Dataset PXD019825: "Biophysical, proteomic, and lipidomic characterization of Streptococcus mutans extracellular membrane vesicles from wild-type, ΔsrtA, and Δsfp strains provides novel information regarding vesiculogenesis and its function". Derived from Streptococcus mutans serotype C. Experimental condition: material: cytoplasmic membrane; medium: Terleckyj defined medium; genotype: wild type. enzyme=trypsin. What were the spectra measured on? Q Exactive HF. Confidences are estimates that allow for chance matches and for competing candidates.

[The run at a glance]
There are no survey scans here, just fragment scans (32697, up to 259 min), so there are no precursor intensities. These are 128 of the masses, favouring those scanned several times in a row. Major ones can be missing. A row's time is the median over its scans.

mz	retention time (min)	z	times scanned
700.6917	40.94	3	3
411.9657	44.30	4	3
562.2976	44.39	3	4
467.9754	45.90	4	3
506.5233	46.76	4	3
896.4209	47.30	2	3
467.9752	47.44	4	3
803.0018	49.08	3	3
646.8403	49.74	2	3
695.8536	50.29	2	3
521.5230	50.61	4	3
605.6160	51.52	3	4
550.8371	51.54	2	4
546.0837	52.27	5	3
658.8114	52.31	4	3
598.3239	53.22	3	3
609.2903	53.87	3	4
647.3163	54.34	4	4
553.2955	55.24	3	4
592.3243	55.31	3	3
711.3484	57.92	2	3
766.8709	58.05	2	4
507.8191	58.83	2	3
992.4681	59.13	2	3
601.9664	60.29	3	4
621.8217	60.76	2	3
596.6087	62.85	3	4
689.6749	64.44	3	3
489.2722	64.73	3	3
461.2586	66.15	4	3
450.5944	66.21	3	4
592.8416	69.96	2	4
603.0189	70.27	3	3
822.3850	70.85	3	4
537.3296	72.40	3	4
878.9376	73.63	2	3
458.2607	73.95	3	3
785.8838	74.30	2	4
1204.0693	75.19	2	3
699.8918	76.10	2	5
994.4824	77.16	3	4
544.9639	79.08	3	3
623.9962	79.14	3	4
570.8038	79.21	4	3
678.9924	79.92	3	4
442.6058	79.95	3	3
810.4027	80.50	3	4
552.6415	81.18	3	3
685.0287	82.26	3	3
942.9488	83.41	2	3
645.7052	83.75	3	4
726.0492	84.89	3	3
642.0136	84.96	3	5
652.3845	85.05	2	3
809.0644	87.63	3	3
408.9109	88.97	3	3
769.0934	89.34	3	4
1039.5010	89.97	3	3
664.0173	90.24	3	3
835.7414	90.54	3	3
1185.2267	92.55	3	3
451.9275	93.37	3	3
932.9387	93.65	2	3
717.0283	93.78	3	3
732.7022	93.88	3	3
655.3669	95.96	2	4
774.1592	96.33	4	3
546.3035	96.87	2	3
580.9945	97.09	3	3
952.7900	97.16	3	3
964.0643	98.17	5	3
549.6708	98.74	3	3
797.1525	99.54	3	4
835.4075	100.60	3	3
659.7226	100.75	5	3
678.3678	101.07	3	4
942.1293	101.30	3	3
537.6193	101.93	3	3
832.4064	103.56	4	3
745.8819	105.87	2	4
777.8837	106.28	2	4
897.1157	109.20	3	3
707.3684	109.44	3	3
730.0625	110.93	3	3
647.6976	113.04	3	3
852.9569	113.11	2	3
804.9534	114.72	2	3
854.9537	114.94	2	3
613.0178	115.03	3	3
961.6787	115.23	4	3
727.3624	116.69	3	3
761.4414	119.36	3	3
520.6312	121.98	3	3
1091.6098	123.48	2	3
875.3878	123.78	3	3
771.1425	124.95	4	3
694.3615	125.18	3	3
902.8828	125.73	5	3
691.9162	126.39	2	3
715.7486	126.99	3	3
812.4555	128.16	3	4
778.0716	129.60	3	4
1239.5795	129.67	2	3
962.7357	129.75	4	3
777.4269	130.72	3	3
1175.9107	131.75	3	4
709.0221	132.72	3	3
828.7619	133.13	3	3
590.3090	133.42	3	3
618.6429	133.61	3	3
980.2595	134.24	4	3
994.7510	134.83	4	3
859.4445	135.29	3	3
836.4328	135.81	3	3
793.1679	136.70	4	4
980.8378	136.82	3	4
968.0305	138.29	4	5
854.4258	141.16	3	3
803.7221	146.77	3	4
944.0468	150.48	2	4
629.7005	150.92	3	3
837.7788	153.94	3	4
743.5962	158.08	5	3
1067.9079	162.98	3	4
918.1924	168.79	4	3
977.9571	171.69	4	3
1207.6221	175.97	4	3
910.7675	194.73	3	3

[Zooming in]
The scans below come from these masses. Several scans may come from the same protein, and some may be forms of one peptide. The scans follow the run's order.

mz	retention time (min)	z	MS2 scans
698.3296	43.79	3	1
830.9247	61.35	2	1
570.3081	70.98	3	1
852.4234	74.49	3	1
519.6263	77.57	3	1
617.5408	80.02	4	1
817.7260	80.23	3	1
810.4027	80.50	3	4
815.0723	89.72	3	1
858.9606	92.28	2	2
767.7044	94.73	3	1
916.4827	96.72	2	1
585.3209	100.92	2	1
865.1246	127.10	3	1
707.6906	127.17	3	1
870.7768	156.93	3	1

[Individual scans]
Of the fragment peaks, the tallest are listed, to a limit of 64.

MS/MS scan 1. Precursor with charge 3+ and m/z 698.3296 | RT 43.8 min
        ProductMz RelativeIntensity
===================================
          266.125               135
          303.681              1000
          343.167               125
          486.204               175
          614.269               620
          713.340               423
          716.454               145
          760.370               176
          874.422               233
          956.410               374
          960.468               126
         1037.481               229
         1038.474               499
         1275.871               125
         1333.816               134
Fragment ions: {"y7": 760.370, "y8 +N": 874.422, "y9 +Y": 1037.481, "b2 +HQ": 266.125, "b4 +GY": 486.204, "b5 +Q": 614.269, "b6 +V": 713.340, "b8 +DQ": 956.410, "b9-NH3": 1038.474}
Candidates:
* HQGYQVDQVYNGQDAIEK at M+1 (90%)

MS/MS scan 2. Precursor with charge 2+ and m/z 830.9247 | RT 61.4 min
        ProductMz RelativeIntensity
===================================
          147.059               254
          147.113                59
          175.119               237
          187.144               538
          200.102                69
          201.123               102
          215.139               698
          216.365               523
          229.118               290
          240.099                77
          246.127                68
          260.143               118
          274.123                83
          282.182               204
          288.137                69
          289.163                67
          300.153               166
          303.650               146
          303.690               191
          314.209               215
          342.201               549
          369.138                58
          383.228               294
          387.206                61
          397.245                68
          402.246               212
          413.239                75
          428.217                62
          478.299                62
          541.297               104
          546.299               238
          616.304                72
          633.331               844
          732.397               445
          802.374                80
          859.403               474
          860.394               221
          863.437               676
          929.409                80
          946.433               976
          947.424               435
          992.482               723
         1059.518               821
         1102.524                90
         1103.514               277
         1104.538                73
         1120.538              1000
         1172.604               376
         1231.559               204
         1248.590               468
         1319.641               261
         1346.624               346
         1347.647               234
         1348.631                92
Fragment ions: {"y1 +R": 175.119, "y5": 546.299, "y6 +S": 633.331, "y7 +V": 732.397, "y8 +M": 863.437, "y9 +E": 992.482, "y10 +Q": 1120.538, "y11 +Q": 1248.590, "y12 +A": 1319.641, "b2 +LD": 229.118, "b3 +L": 342.201, "b4 +A": 413.239, "b5 +Q": 541.297, "y6-NH3": 616.304, "y10-H2O": 1102.524, "y10-NH3": 1103.514, "y11-NH3": 1231.559, "a2": 201.123, "a3": 314.209, "AQ internal": 200.102, "DLA internal": 300.153}
Candidates:
* LDLAQQEMVSGNSIR (90%)

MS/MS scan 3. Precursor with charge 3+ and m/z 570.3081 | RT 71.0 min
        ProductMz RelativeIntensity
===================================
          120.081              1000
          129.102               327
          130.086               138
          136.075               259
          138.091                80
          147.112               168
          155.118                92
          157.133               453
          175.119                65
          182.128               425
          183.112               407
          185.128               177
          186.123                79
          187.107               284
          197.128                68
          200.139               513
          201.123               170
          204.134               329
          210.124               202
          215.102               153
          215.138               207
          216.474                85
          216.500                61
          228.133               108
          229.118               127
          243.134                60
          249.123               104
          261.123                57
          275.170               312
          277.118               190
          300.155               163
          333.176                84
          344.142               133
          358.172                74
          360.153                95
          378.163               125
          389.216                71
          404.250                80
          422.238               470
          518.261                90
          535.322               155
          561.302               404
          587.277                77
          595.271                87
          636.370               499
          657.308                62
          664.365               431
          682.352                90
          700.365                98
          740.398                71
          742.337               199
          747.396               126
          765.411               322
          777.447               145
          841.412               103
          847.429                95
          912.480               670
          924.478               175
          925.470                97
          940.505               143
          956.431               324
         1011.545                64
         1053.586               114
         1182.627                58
Fragment ions: none made
Candidates: unidentified
Several fragments fit a peptide of similar m/z: AIDVFFDGEK (2+), giving y1 147.112, b2 185.128, b3 300.155, y3 333.176, y5 595.271, y6 742.337, y7 841.412, y8 956.431

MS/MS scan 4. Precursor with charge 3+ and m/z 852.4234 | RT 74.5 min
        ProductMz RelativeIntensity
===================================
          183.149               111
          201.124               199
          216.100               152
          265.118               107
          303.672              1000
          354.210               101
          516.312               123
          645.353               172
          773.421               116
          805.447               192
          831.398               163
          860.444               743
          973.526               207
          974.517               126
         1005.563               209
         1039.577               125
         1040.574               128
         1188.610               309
Fragment ions: {"y4": 516.312, "y5 +E": 645.353, "y7 +SQ": 860.444, "y8 +L": 973.526, "y10 +SQ": 1188.610, "a3": 216.100, "LS internal": 201.124, "TY internal": 265.118}
Candidates:
* GADNNKDQTYFLSQLSQEQLQK (90%)

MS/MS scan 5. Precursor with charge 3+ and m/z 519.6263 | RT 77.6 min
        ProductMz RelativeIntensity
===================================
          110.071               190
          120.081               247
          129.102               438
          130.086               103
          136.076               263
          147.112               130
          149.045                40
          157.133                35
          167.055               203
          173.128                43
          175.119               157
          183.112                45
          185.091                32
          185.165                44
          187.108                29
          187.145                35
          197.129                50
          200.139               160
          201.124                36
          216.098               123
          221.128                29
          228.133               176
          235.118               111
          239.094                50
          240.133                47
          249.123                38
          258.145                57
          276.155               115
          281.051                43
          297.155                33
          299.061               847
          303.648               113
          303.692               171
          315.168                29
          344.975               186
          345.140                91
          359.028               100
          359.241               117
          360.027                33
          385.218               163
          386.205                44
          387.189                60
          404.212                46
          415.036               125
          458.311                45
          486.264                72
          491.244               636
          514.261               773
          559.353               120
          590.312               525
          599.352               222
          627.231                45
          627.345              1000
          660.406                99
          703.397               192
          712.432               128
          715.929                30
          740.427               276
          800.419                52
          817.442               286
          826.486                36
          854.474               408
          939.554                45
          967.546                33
Fragment ions: {"y1 +K": 147.112, "y2 +E": 276.155, "y3 +Q": 404.212, "y4 +S": 491.244, "y5 +V": 590.312, "y6 +L": 703.397, "y7 +N": 817.442, "b3 +RLD": 385.218, "b4 +E": 514.261, "b5 +I": 627.345, "b6 +I": 740.427, "b7 +N": 854.474, "b8 +L": 967.546, "y1-H2O": 129.102, "y1-NH3": 130.086, "y2-H2O": 258.145, "y3-H2O": 386.205, "y3-NH3": 387.189, "y7-NH3": 800.419, "b4-NH3²⁺": 249.123, "a4": 486.264, "a5": 599.352, "a6": 712.432, "a8": 939.554, "VS internal": 187.108, "IN-CO internal": 200.139, "SQ internal": 216.098, "IN internal": 228.133, "VSQ-H2O internal": 297.155, "VSQ internal": 315.168, "SQE internal": 345.140}
Candidates:
* RLDEIINLVSQEK (99%)

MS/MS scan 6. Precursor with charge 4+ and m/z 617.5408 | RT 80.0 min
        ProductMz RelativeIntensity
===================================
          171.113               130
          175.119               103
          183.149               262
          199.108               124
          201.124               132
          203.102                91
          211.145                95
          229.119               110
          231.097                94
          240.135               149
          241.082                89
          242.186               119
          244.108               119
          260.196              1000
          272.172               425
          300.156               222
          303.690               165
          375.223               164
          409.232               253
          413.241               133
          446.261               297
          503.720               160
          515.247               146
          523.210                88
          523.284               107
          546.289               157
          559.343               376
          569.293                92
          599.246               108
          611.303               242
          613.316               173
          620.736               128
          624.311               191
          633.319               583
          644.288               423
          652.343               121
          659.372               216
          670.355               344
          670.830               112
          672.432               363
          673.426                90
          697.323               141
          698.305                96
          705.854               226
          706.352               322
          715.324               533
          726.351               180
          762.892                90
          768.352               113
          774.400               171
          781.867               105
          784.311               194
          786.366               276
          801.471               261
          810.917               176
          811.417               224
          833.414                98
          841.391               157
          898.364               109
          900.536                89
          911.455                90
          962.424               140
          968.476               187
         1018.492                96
Fragment ions: {"y2 +IK": 260.196, "y3 +D": 375.223, "y4 +A": 446.261, "y5 +L": 559.343, "y6 +L": 672.432, "y7 +E": 801.471, "y8 +V": 900.536, "y11²⁺ +PTE[Cation:Ca]": 633.319, "y13²⁺ +AD": 726.351, "y15²⁺ +TE": 841.391, "b4": 515.247, "b5 +E": 644.288, "b6 +A": 715.324, "b7 +A": 786.366, "b14²⁺": 784.311, "b16²⁺ +VE": 898.364, "y2-H2O": 242.186, "y11-H2O²⁺": 624.311, "y14-H2O²⁺": 781.867, "b2-NH3": 240.135, "b6-H2O": 697.323, "b6-NH3": 698.305, "b7-H2O": 768.352, "PT-CO internal": 171.113, "PT internal": 199.108, "VE-CO internal": 201.124, "TE-CO internal": 203.102, "VE internal": 229.119, "TE internal": 231.097, "LAD internal": 300.156, "LLAD internal": 413.241}
Candidates:
* KQEEEAATEADPTEVELLADIK with a calcium ion in place of two protons (+37.947 Da) (unlocalised) (90%)

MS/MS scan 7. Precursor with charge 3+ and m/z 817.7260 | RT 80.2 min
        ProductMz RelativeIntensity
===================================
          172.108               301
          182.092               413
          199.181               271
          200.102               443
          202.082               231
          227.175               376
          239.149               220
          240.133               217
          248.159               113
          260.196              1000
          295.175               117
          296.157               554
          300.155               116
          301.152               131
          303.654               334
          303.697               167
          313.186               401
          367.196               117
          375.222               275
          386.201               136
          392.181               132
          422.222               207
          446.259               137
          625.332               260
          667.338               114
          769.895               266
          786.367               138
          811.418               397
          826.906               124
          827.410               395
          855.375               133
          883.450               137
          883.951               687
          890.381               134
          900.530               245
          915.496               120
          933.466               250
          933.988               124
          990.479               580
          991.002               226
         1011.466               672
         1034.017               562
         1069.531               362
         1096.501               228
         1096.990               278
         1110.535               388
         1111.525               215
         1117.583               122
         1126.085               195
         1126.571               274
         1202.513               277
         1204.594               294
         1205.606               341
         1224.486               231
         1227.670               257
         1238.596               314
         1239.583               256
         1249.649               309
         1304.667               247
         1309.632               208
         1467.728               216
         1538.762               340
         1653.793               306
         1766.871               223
Fragment ions: {"y2 +IK": 260.196, "y3 +D": 375.222, "y4 +A": 446.259, "y8": 900.530, "y11 +PTE[Cation:Na]": 1249.649, "y11²⁺": 625.332, "b3 +KQE": 386.201, "b7": 786.367, "b11": 1202.513, "b16²⁺": 890.381, "b20²⁺": 1096.501, "b2-H2O": 239.149, "b2-NH3": 240.133, "LAD internal": 300.155}
Candidates:
* KQEEEAATEADPTEVELLADIK, carrying a sodium ion in place of a proton (+21.982 Da) at an undetermined site (40%)

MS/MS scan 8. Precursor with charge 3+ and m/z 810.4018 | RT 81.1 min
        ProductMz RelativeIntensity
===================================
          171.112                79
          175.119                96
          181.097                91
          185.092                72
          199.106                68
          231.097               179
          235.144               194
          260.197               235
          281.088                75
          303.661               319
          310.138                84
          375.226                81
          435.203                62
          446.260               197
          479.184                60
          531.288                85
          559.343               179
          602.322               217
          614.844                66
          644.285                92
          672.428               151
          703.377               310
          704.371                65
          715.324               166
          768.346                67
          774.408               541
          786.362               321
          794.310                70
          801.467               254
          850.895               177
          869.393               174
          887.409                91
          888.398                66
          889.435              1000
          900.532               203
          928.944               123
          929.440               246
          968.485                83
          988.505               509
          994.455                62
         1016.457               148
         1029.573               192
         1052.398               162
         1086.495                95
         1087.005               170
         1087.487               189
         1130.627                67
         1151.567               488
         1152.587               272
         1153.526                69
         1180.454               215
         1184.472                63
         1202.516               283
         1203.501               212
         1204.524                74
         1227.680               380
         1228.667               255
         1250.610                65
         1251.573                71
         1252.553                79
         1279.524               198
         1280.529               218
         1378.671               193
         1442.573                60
Relative to scan 6, this peptide measures about 37.95 Da lighter. Shared peaks include scan 6's b7, y2, y3, y4, y5, y6, y7 and y8.
Fragment ions: {"y2 +IK": 260.197, "y3 +D": 375.226, "y4 +A": 446.260, "y5 +L": 559.343, "y6 +L": 672.428, "y7 +E": 801.467, "y8 +V": 900.532, "y9 +E": 1029.573, "y10 +T": 1130.627, "y11 +P": 1227.680, "b5": 644.285, "b6 +A": 715.324, "b7 +A": 786.362, "b8 +T": 887.409, "b9 +E": 1016.457, "b10 +A": 1087.487, "b11 +D": 1202.516, "b3-NH3²⁺": 185.092, "b7-H2O": 768.346, "b8-H2O": 869.393, "b8-H2O²⁺": 435.203}
Candidates:
* KQEEEAATEADPTEVELLADIK (99%)

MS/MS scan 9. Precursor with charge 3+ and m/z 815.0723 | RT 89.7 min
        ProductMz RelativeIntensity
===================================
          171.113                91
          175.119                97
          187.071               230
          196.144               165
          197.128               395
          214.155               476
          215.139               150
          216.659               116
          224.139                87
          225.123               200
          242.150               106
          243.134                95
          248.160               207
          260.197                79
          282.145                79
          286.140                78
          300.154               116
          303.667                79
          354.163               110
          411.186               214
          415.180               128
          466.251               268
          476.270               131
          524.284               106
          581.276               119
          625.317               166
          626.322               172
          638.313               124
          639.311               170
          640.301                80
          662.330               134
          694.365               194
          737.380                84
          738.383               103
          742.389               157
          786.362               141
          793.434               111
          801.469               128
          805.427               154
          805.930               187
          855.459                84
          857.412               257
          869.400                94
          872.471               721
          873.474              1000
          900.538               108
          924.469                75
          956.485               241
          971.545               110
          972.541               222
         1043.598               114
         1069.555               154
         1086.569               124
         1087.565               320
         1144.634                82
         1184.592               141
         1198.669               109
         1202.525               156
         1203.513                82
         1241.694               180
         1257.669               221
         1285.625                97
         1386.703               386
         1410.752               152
Fragment ions: {"y2 +IK": 260.197, "y7": 801.469, "y8 +V": 900.538, "y9 +E[Methyl]": 1043.598, "y10 +T": 1144.634, "y11 +P": 1241.694, "b7": 786.362, "b11": 1202.525, "b8-H2O": 869.400}
Candidates:
* KQEEEAATEADPTE[Methyl]VELLADIK (40%)

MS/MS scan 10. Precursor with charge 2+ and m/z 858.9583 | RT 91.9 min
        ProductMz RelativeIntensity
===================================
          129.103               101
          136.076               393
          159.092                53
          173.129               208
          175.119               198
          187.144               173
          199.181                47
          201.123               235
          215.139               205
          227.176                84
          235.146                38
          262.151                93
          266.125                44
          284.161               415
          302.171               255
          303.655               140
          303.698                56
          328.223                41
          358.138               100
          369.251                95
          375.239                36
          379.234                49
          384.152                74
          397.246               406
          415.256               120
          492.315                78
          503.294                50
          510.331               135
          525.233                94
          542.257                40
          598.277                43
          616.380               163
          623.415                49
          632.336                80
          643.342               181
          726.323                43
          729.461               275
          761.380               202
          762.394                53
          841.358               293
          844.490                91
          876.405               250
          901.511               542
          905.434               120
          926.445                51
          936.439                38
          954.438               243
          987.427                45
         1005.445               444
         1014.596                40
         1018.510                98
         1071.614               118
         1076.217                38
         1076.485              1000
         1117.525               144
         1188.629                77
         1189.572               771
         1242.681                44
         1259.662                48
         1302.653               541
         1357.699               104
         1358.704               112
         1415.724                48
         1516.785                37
Fragment ions: {"y1 +R": 175.119, "y2 +S": 262.151, "y3 +L": 375.239, "y4 +Q": 503.294, "y5 +E": 632.336, "y6 +E": 761.380, "y7 +D": 876.405, "y8 +E": 1005.445, "y9 +A": 1076.485, "y10 +L": 1189.572, "y11 +L": 1302.653, "y13 +TI": 1516.785, "b2 +SL": 201.123, "b3 +T": 302.171, "b4 +I": 415.256, "b3-H2O": 284.161, "b4-H2O": 397.246, "b5-H2O": 510.331, "b6-H2O": 623.415, "a2": 173.129, "LT-CO internal": 187.144, "IL-CO internal": 199.181, "LT internal": 215.139, "IL internal": 227.176, "LTI internal": 328.223}
Candidates:
* SLTILLAEDEEQLSR (99%)
Probable second peptide in the scan: AGHFNAQDIYVDGNGIGDIGTAVLR (3+), giving b3 266.125, b6 598.277, y6 616.380, y7 729.461, b8 841.358, y8 844.490, y9 901.511, b9 954.438, y10 1014.596, y11 1071.614, y13 1242.681, y14 1357.699

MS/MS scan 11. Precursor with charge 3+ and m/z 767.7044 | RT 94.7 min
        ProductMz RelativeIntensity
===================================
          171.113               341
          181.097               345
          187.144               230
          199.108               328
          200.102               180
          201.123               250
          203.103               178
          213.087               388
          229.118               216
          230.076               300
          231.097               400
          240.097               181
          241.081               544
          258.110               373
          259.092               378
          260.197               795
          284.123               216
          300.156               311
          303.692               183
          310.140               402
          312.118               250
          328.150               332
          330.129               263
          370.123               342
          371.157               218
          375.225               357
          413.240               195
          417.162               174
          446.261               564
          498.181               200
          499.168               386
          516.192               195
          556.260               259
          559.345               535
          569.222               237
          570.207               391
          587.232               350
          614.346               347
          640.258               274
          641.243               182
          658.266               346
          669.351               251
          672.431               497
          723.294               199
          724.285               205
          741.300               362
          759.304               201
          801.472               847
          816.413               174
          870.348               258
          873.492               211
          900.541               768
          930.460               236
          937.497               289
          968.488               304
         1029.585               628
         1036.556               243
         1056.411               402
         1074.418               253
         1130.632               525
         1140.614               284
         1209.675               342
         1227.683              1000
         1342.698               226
Against scan 8, this peptide measures about 128.09 Da lighter. Recurring here: scan 8's y4, y5, y6, y7, y8, y9, y10 and y11. Moved by the same mass: that scan's b5 to 516.192 (b4 here), b6 to 587.232 (b5 here), b7 to 658.266 (b6 here), b11 to 1074.418 (b10 here).
Fragment ions: {"y2 +IK": 260.197, "y3 +D": 375.225, "y4 +A": 446.261, "y5 +L": 559.345, "y6 +L": 672.431, "y7 +E": 801.472, "y8 +V": 900.541, "y9 +E": 1029.585, "y10 +T": 1130.632, "y11 +P": 1227.683, "y11²⁺": 614.346, "y12 +D": 1342.698, "b2 +QE": 258.110, "b4 +EE": 516.192, "b5 +A": 587.232, "b6 +A": 658.266, "b10": 1074.418, "y11-H2O": 1209.675, "b2-H2O": 240.097, "b2-NH3": 241.081, "b3-NH3": 370.123, "b4-H2O": 498.181, "b4-NH3": 499.168, "b5-H2O": 569.222, "b5-NH3": 570.207, "b6-H2O": 640.258, "b6-NH3": 641.243, "b7-H2O": 741.300, "b8-H2O": 870.348, "b10-H2O": 1056.411, "PT-CO internal": 171.113, "PT-H2O internal": 181.097, "PT internal": 199.108, "EV-CO internal": 201.123, "TE-CO internal": 203.103, "DP internal": 213.087, "EV internal": 229.118, "TE internal": 231.097, "EE internal": 259.092, "ADP internal": 284.123, "LAD internal": 300.156, "PTE-H2O internal": 310.140, "EEA-H2O internal": 312.118, "PTE internal": 328.150, "EEA internal": 330.129, "LLAD internal": 413.240, "TEAD internal": 417.162, "PTEVE internal": 556.260, "PTEVEL internal": 669.351}
Candidates:
* QEEEAATEADPTEVELLADIK (99%)

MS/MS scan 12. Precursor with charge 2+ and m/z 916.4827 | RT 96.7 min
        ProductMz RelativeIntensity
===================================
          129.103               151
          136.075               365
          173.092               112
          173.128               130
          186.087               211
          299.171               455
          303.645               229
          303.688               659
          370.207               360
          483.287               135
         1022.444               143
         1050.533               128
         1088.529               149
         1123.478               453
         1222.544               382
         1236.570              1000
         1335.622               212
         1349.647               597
Fragment ions: {"y9": 1050.533, "y11 +GE": 1236.570, "y12 +L": 1349.647, "b2 +AN": 186.087, "b3 +L": 299.171, "b4 +A": 370.207, "b5 +I": 483.287}
Candidates:
* ANLAILGEENGDFTLVR (90%)

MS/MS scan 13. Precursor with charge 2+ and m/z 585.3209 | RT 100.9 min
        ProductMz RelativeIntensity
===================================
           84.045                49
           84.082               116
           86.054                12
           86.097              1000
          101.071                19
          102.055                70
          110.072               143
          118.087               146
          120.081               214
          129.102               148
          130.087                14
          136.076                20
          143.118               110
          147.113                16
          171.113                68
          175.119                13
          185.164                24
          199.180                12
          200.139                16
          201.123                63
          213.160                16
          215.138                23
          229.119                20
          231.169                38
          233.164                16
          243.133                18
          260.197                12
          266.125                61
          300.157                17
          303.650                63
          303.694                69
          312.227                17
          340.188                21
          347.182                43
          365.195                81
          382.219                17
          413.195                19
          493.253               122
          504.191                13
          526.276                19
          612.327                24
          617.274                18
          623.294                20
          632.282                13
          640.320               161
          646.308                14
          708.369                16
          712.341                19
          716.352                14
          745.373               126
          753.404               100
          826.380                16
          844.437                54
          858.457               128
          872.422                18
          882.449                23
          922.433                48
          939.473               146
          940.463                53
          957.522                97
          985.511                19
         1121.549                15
Fragment ions: {"y1 +V": 118.087, "y2 +L": 231.169, "b3 +NLH": 365.195, "b4 +Q": 493.253, "b5 +F": 640.320, "b6 +L": 753.404, "b7 +E": 882.449, "b8 +G": 939.473, "y2-H2O": 213.160, "b3-H2O": 347.182, "b5-NH3": 623.294, "b8-NH3": 922.433, "a2": 200.139, "a5": 612.327, "GL-CO internal": 143.118, "GL internal": 171.113, "LE-CO internal": 215.138, "LE internal": 243.133, "HQ internal": 266.125, "LEG internal": 300.157, "HQF internal": 413.195, "LHQF internal": 526.276, "imm E-H2O": 84.045, "imm L/I": 86.097, "imm Q": 101.071, "imm E": 102.055, "imm H": 110.072, "imm F": 120.081}
Candidates:
* NLHQFLEGLV (99%)

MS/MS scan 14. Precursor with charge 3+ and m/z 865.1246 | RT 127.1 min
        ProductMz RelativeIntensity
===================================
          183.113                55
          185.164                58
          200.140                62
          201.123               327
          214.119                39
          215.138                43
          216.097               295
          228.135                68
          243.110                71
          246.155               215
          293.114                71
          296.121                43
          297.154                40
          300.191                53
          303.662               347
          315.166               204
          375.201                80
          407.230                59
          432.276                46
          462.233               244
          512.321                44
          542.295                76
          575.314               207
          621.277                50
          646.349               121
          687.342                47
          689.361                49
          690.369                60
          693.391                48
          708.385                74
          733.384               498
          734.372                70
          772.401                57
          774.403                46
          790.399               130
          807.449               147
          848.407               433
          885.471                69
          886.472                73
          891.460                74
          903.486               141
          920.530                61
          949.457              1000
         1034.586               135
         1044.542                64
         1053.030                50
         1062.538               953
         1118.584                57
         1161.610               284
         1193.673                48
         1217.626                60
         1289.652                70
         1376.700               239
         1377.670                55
Fragment ions: {"y2 +AR": 246.155, "y3 +E": 375.201, "y4 +S": 462.233, "y5 +I": 575.314, "y6 +A": 646.349, "y7 +S": 733.384, "y8 +D": 848.407, "y9 +T": 949.457, "y10 +I": 1062.538, "y11 +V": 1161.610, "y12 +Q": 1289.652, "y13 +S": 1376.700, "b2 +SL": 201.123, "b3 +V": 300.191, "b5 +NQ": 542.295, "b6 +F": 689.361, "b7 +T": 790.399, "b8 +L": 903.486, "b10 +SQ": 1118.584, "y6-NH3²⁺": 315.166, "y10-H2O": 1044.542, "b2-H2O": 183.113, "b7-H2O": 772.401, "b8-H2O": 885.471, "b8-NH3": 886.472, "QV-CO internal": 200.140, "VN internal": 214.119, "TL internal": 215.138, "SQ internal": 216.097, "QV internal": 228.135, "NQ internal": 243.110}
Candidates:
* SLVNQFTLSQVSQVITDSAISEAR (99%)

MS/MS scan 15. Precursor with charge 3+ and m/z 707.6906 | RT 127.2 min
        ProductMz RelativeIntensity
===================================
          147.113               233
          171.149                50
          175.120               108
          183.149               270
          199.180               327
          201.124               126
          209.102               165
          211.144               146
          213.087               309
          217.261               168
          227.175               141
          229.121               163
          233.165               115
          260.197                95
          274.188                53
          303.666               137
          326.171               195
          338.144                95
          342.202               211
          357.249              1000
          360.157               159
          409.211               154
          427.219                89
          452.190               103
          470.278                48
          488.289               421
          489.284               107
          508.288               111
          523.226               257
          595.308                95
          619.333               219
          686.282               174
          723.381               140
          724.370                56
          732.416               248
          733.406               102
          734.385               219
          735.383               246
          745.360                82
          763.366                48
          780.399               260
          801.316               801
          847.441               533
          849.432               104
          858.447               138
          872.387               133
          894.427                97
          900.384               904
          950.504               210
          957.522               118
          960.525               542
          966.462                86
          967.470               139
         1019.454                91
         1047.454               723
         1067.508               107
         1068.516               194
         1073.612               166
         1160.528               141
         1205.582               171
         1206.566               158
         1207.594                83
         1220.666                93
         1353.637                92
Fragment ions: {"y1 +K": 147.113, "y2 +I": 260.197, "y3 +P": 357.249, "y4 +M": 488.289, "y5 +M": 619.333, "y6 +I": 732.416, "y7 +D": 847.441, "y8 +L": 960.525, "y9 +I": 1073.612, "y10 +F": 1220.666, "b2 +AH": 209.102, "b3 +E": 338.144, "b4 +N": 452.190, "b5 +A": 523.226, "b6 +Y": 686.282, "b7 +D": 801.316, "b8 +V": 900.384, "b9 +F": 1047.454, "b10 +I": 1160.528, "y4-H2O": 470.278, "a8": 872.387, "a9": 1019.454, "PI-CO internal": 183.149, "IL-CO internal": 199.180, "PI internal": 211.144, "IL internal": 227.175, "ILD internal": 342.202, "DIM internal": 360.157}
Candidates:
* AHENAYDVFILDIMMPIK at M+1 (99%)

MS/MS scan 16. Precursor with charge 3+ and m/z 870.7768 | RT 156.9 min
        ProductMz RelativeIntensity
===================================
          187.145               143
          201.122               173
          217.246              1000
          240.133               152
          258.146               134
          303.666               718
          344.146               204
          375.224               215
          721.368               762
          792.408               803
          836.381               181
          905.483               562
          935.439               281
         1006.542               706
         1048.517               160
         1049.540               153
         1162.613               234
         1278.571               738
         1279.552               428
Fragment ions: {"y3 +LDK": 375.224, "y7": 721.368, "y8 +A": 792.408, "y9 +L": 905.483, "y10 +T": 1006.542, "y12 +GV": 1162.613, "b8": 836.381, "b9 +V": 935.439, "b10 +I": 1048.517, "b12 +DD": 1278.571, "VT internal": 201.122}
Candidates:
* SN[Deamidated]TGIYAQVIDDVAGVTLASASTLDK (60%)
* SNTGIYAQ[Deamidated]VIDDVAGVTLASASTLDK (25%)

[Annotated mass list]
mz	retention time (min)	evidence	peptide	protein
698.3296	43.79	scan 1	HQGYQVDQVYNGQDAIEK at M+1	Response regulator transcription factor (A0AAX1K4X9)
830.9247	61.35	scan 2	LDLAQQEMVSGNSIR	Response regulator transcription factor (A0AAX1K4X9)
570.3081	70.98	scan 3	not assigned	-
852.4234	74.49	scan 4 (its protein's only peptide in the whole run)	GADNNKDQTYFLSQLSQEQLQK	mnmA (rests on one peptide)
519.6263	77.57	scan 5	RLDEIINLVSQEK	Lactose phosphotransferase system repressor (A0AAX1K0S1)
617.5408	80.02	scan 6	KQEEEAATEADPTEVELLADIK + a calcium ion in place of two protons (+37.947 Da) (site open)	mscL
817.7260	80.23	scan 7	KQEEEAATEADPTEVELLADIK and a sodium ion in place of a proton (+21.982 Da), position not fixed by the fragments (only a guess)	mscL, if the peptide is right
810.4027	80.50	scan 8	KQEEEAATEADPTEVELLADIK	mscL
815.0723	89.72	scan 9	KQEEEAATEADPTE[Methyl]VELLADIK (only a guess)	mscL, if the peptide is right
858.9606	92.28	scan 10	SLTILLAEDEEQLSR	Response regulator transcription factor (A0AAX1K4X9)
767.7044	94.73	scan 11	QEEEAATEADPTEVELLADIK	mscL
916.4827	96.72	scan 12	ANLAILGEENGDFTLVR	Response regulator transcription factor (A0AAX1K4X9)
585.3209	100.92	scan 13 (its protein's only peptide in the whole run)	NLHQFLEGLV	MarR family transcriptional regulator (A0AAX1K2A3) (rests on one peptide)
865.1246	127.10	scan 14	SLVNQFTLSQVSQVITDSAISEAR	Lactose phosphotransferase system repressor (A0AAX1K0S1)
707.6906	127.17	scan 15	AHENAYDVFILDIMMPIK at M+1	Response regulator transcription factor (A0AAX1K4X9)
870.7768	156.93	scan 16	SN[Deamidated]TGIYAQVIDDVAGVTLASASTLDK (site uncertain)	rplR

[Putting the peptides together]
- Scans 1, 2, 10, 12 and 15: 5 peptides of Response regulator transcription factor (IGS65_003560, A0AAX1K4X9). These scans cover residues 2-16, 24-59, 136-150 and 209-225 of its 228 residues.
- Scans 5 and 14: 2 peptides of Lactose phosphotransferase system repressor (IGS65_005465, A0AAX1K0S1). These scans cover residues 3-15 and 210-233 of its 248 residues.
- Scans 6, 8 and 11: 2 peptides of Large-conductance mechanosensitive channel (mscL, A0AAX1K4D4). These scans cover residues 99-120 of its 127 residues. Scans 7 and 9 may belong here too.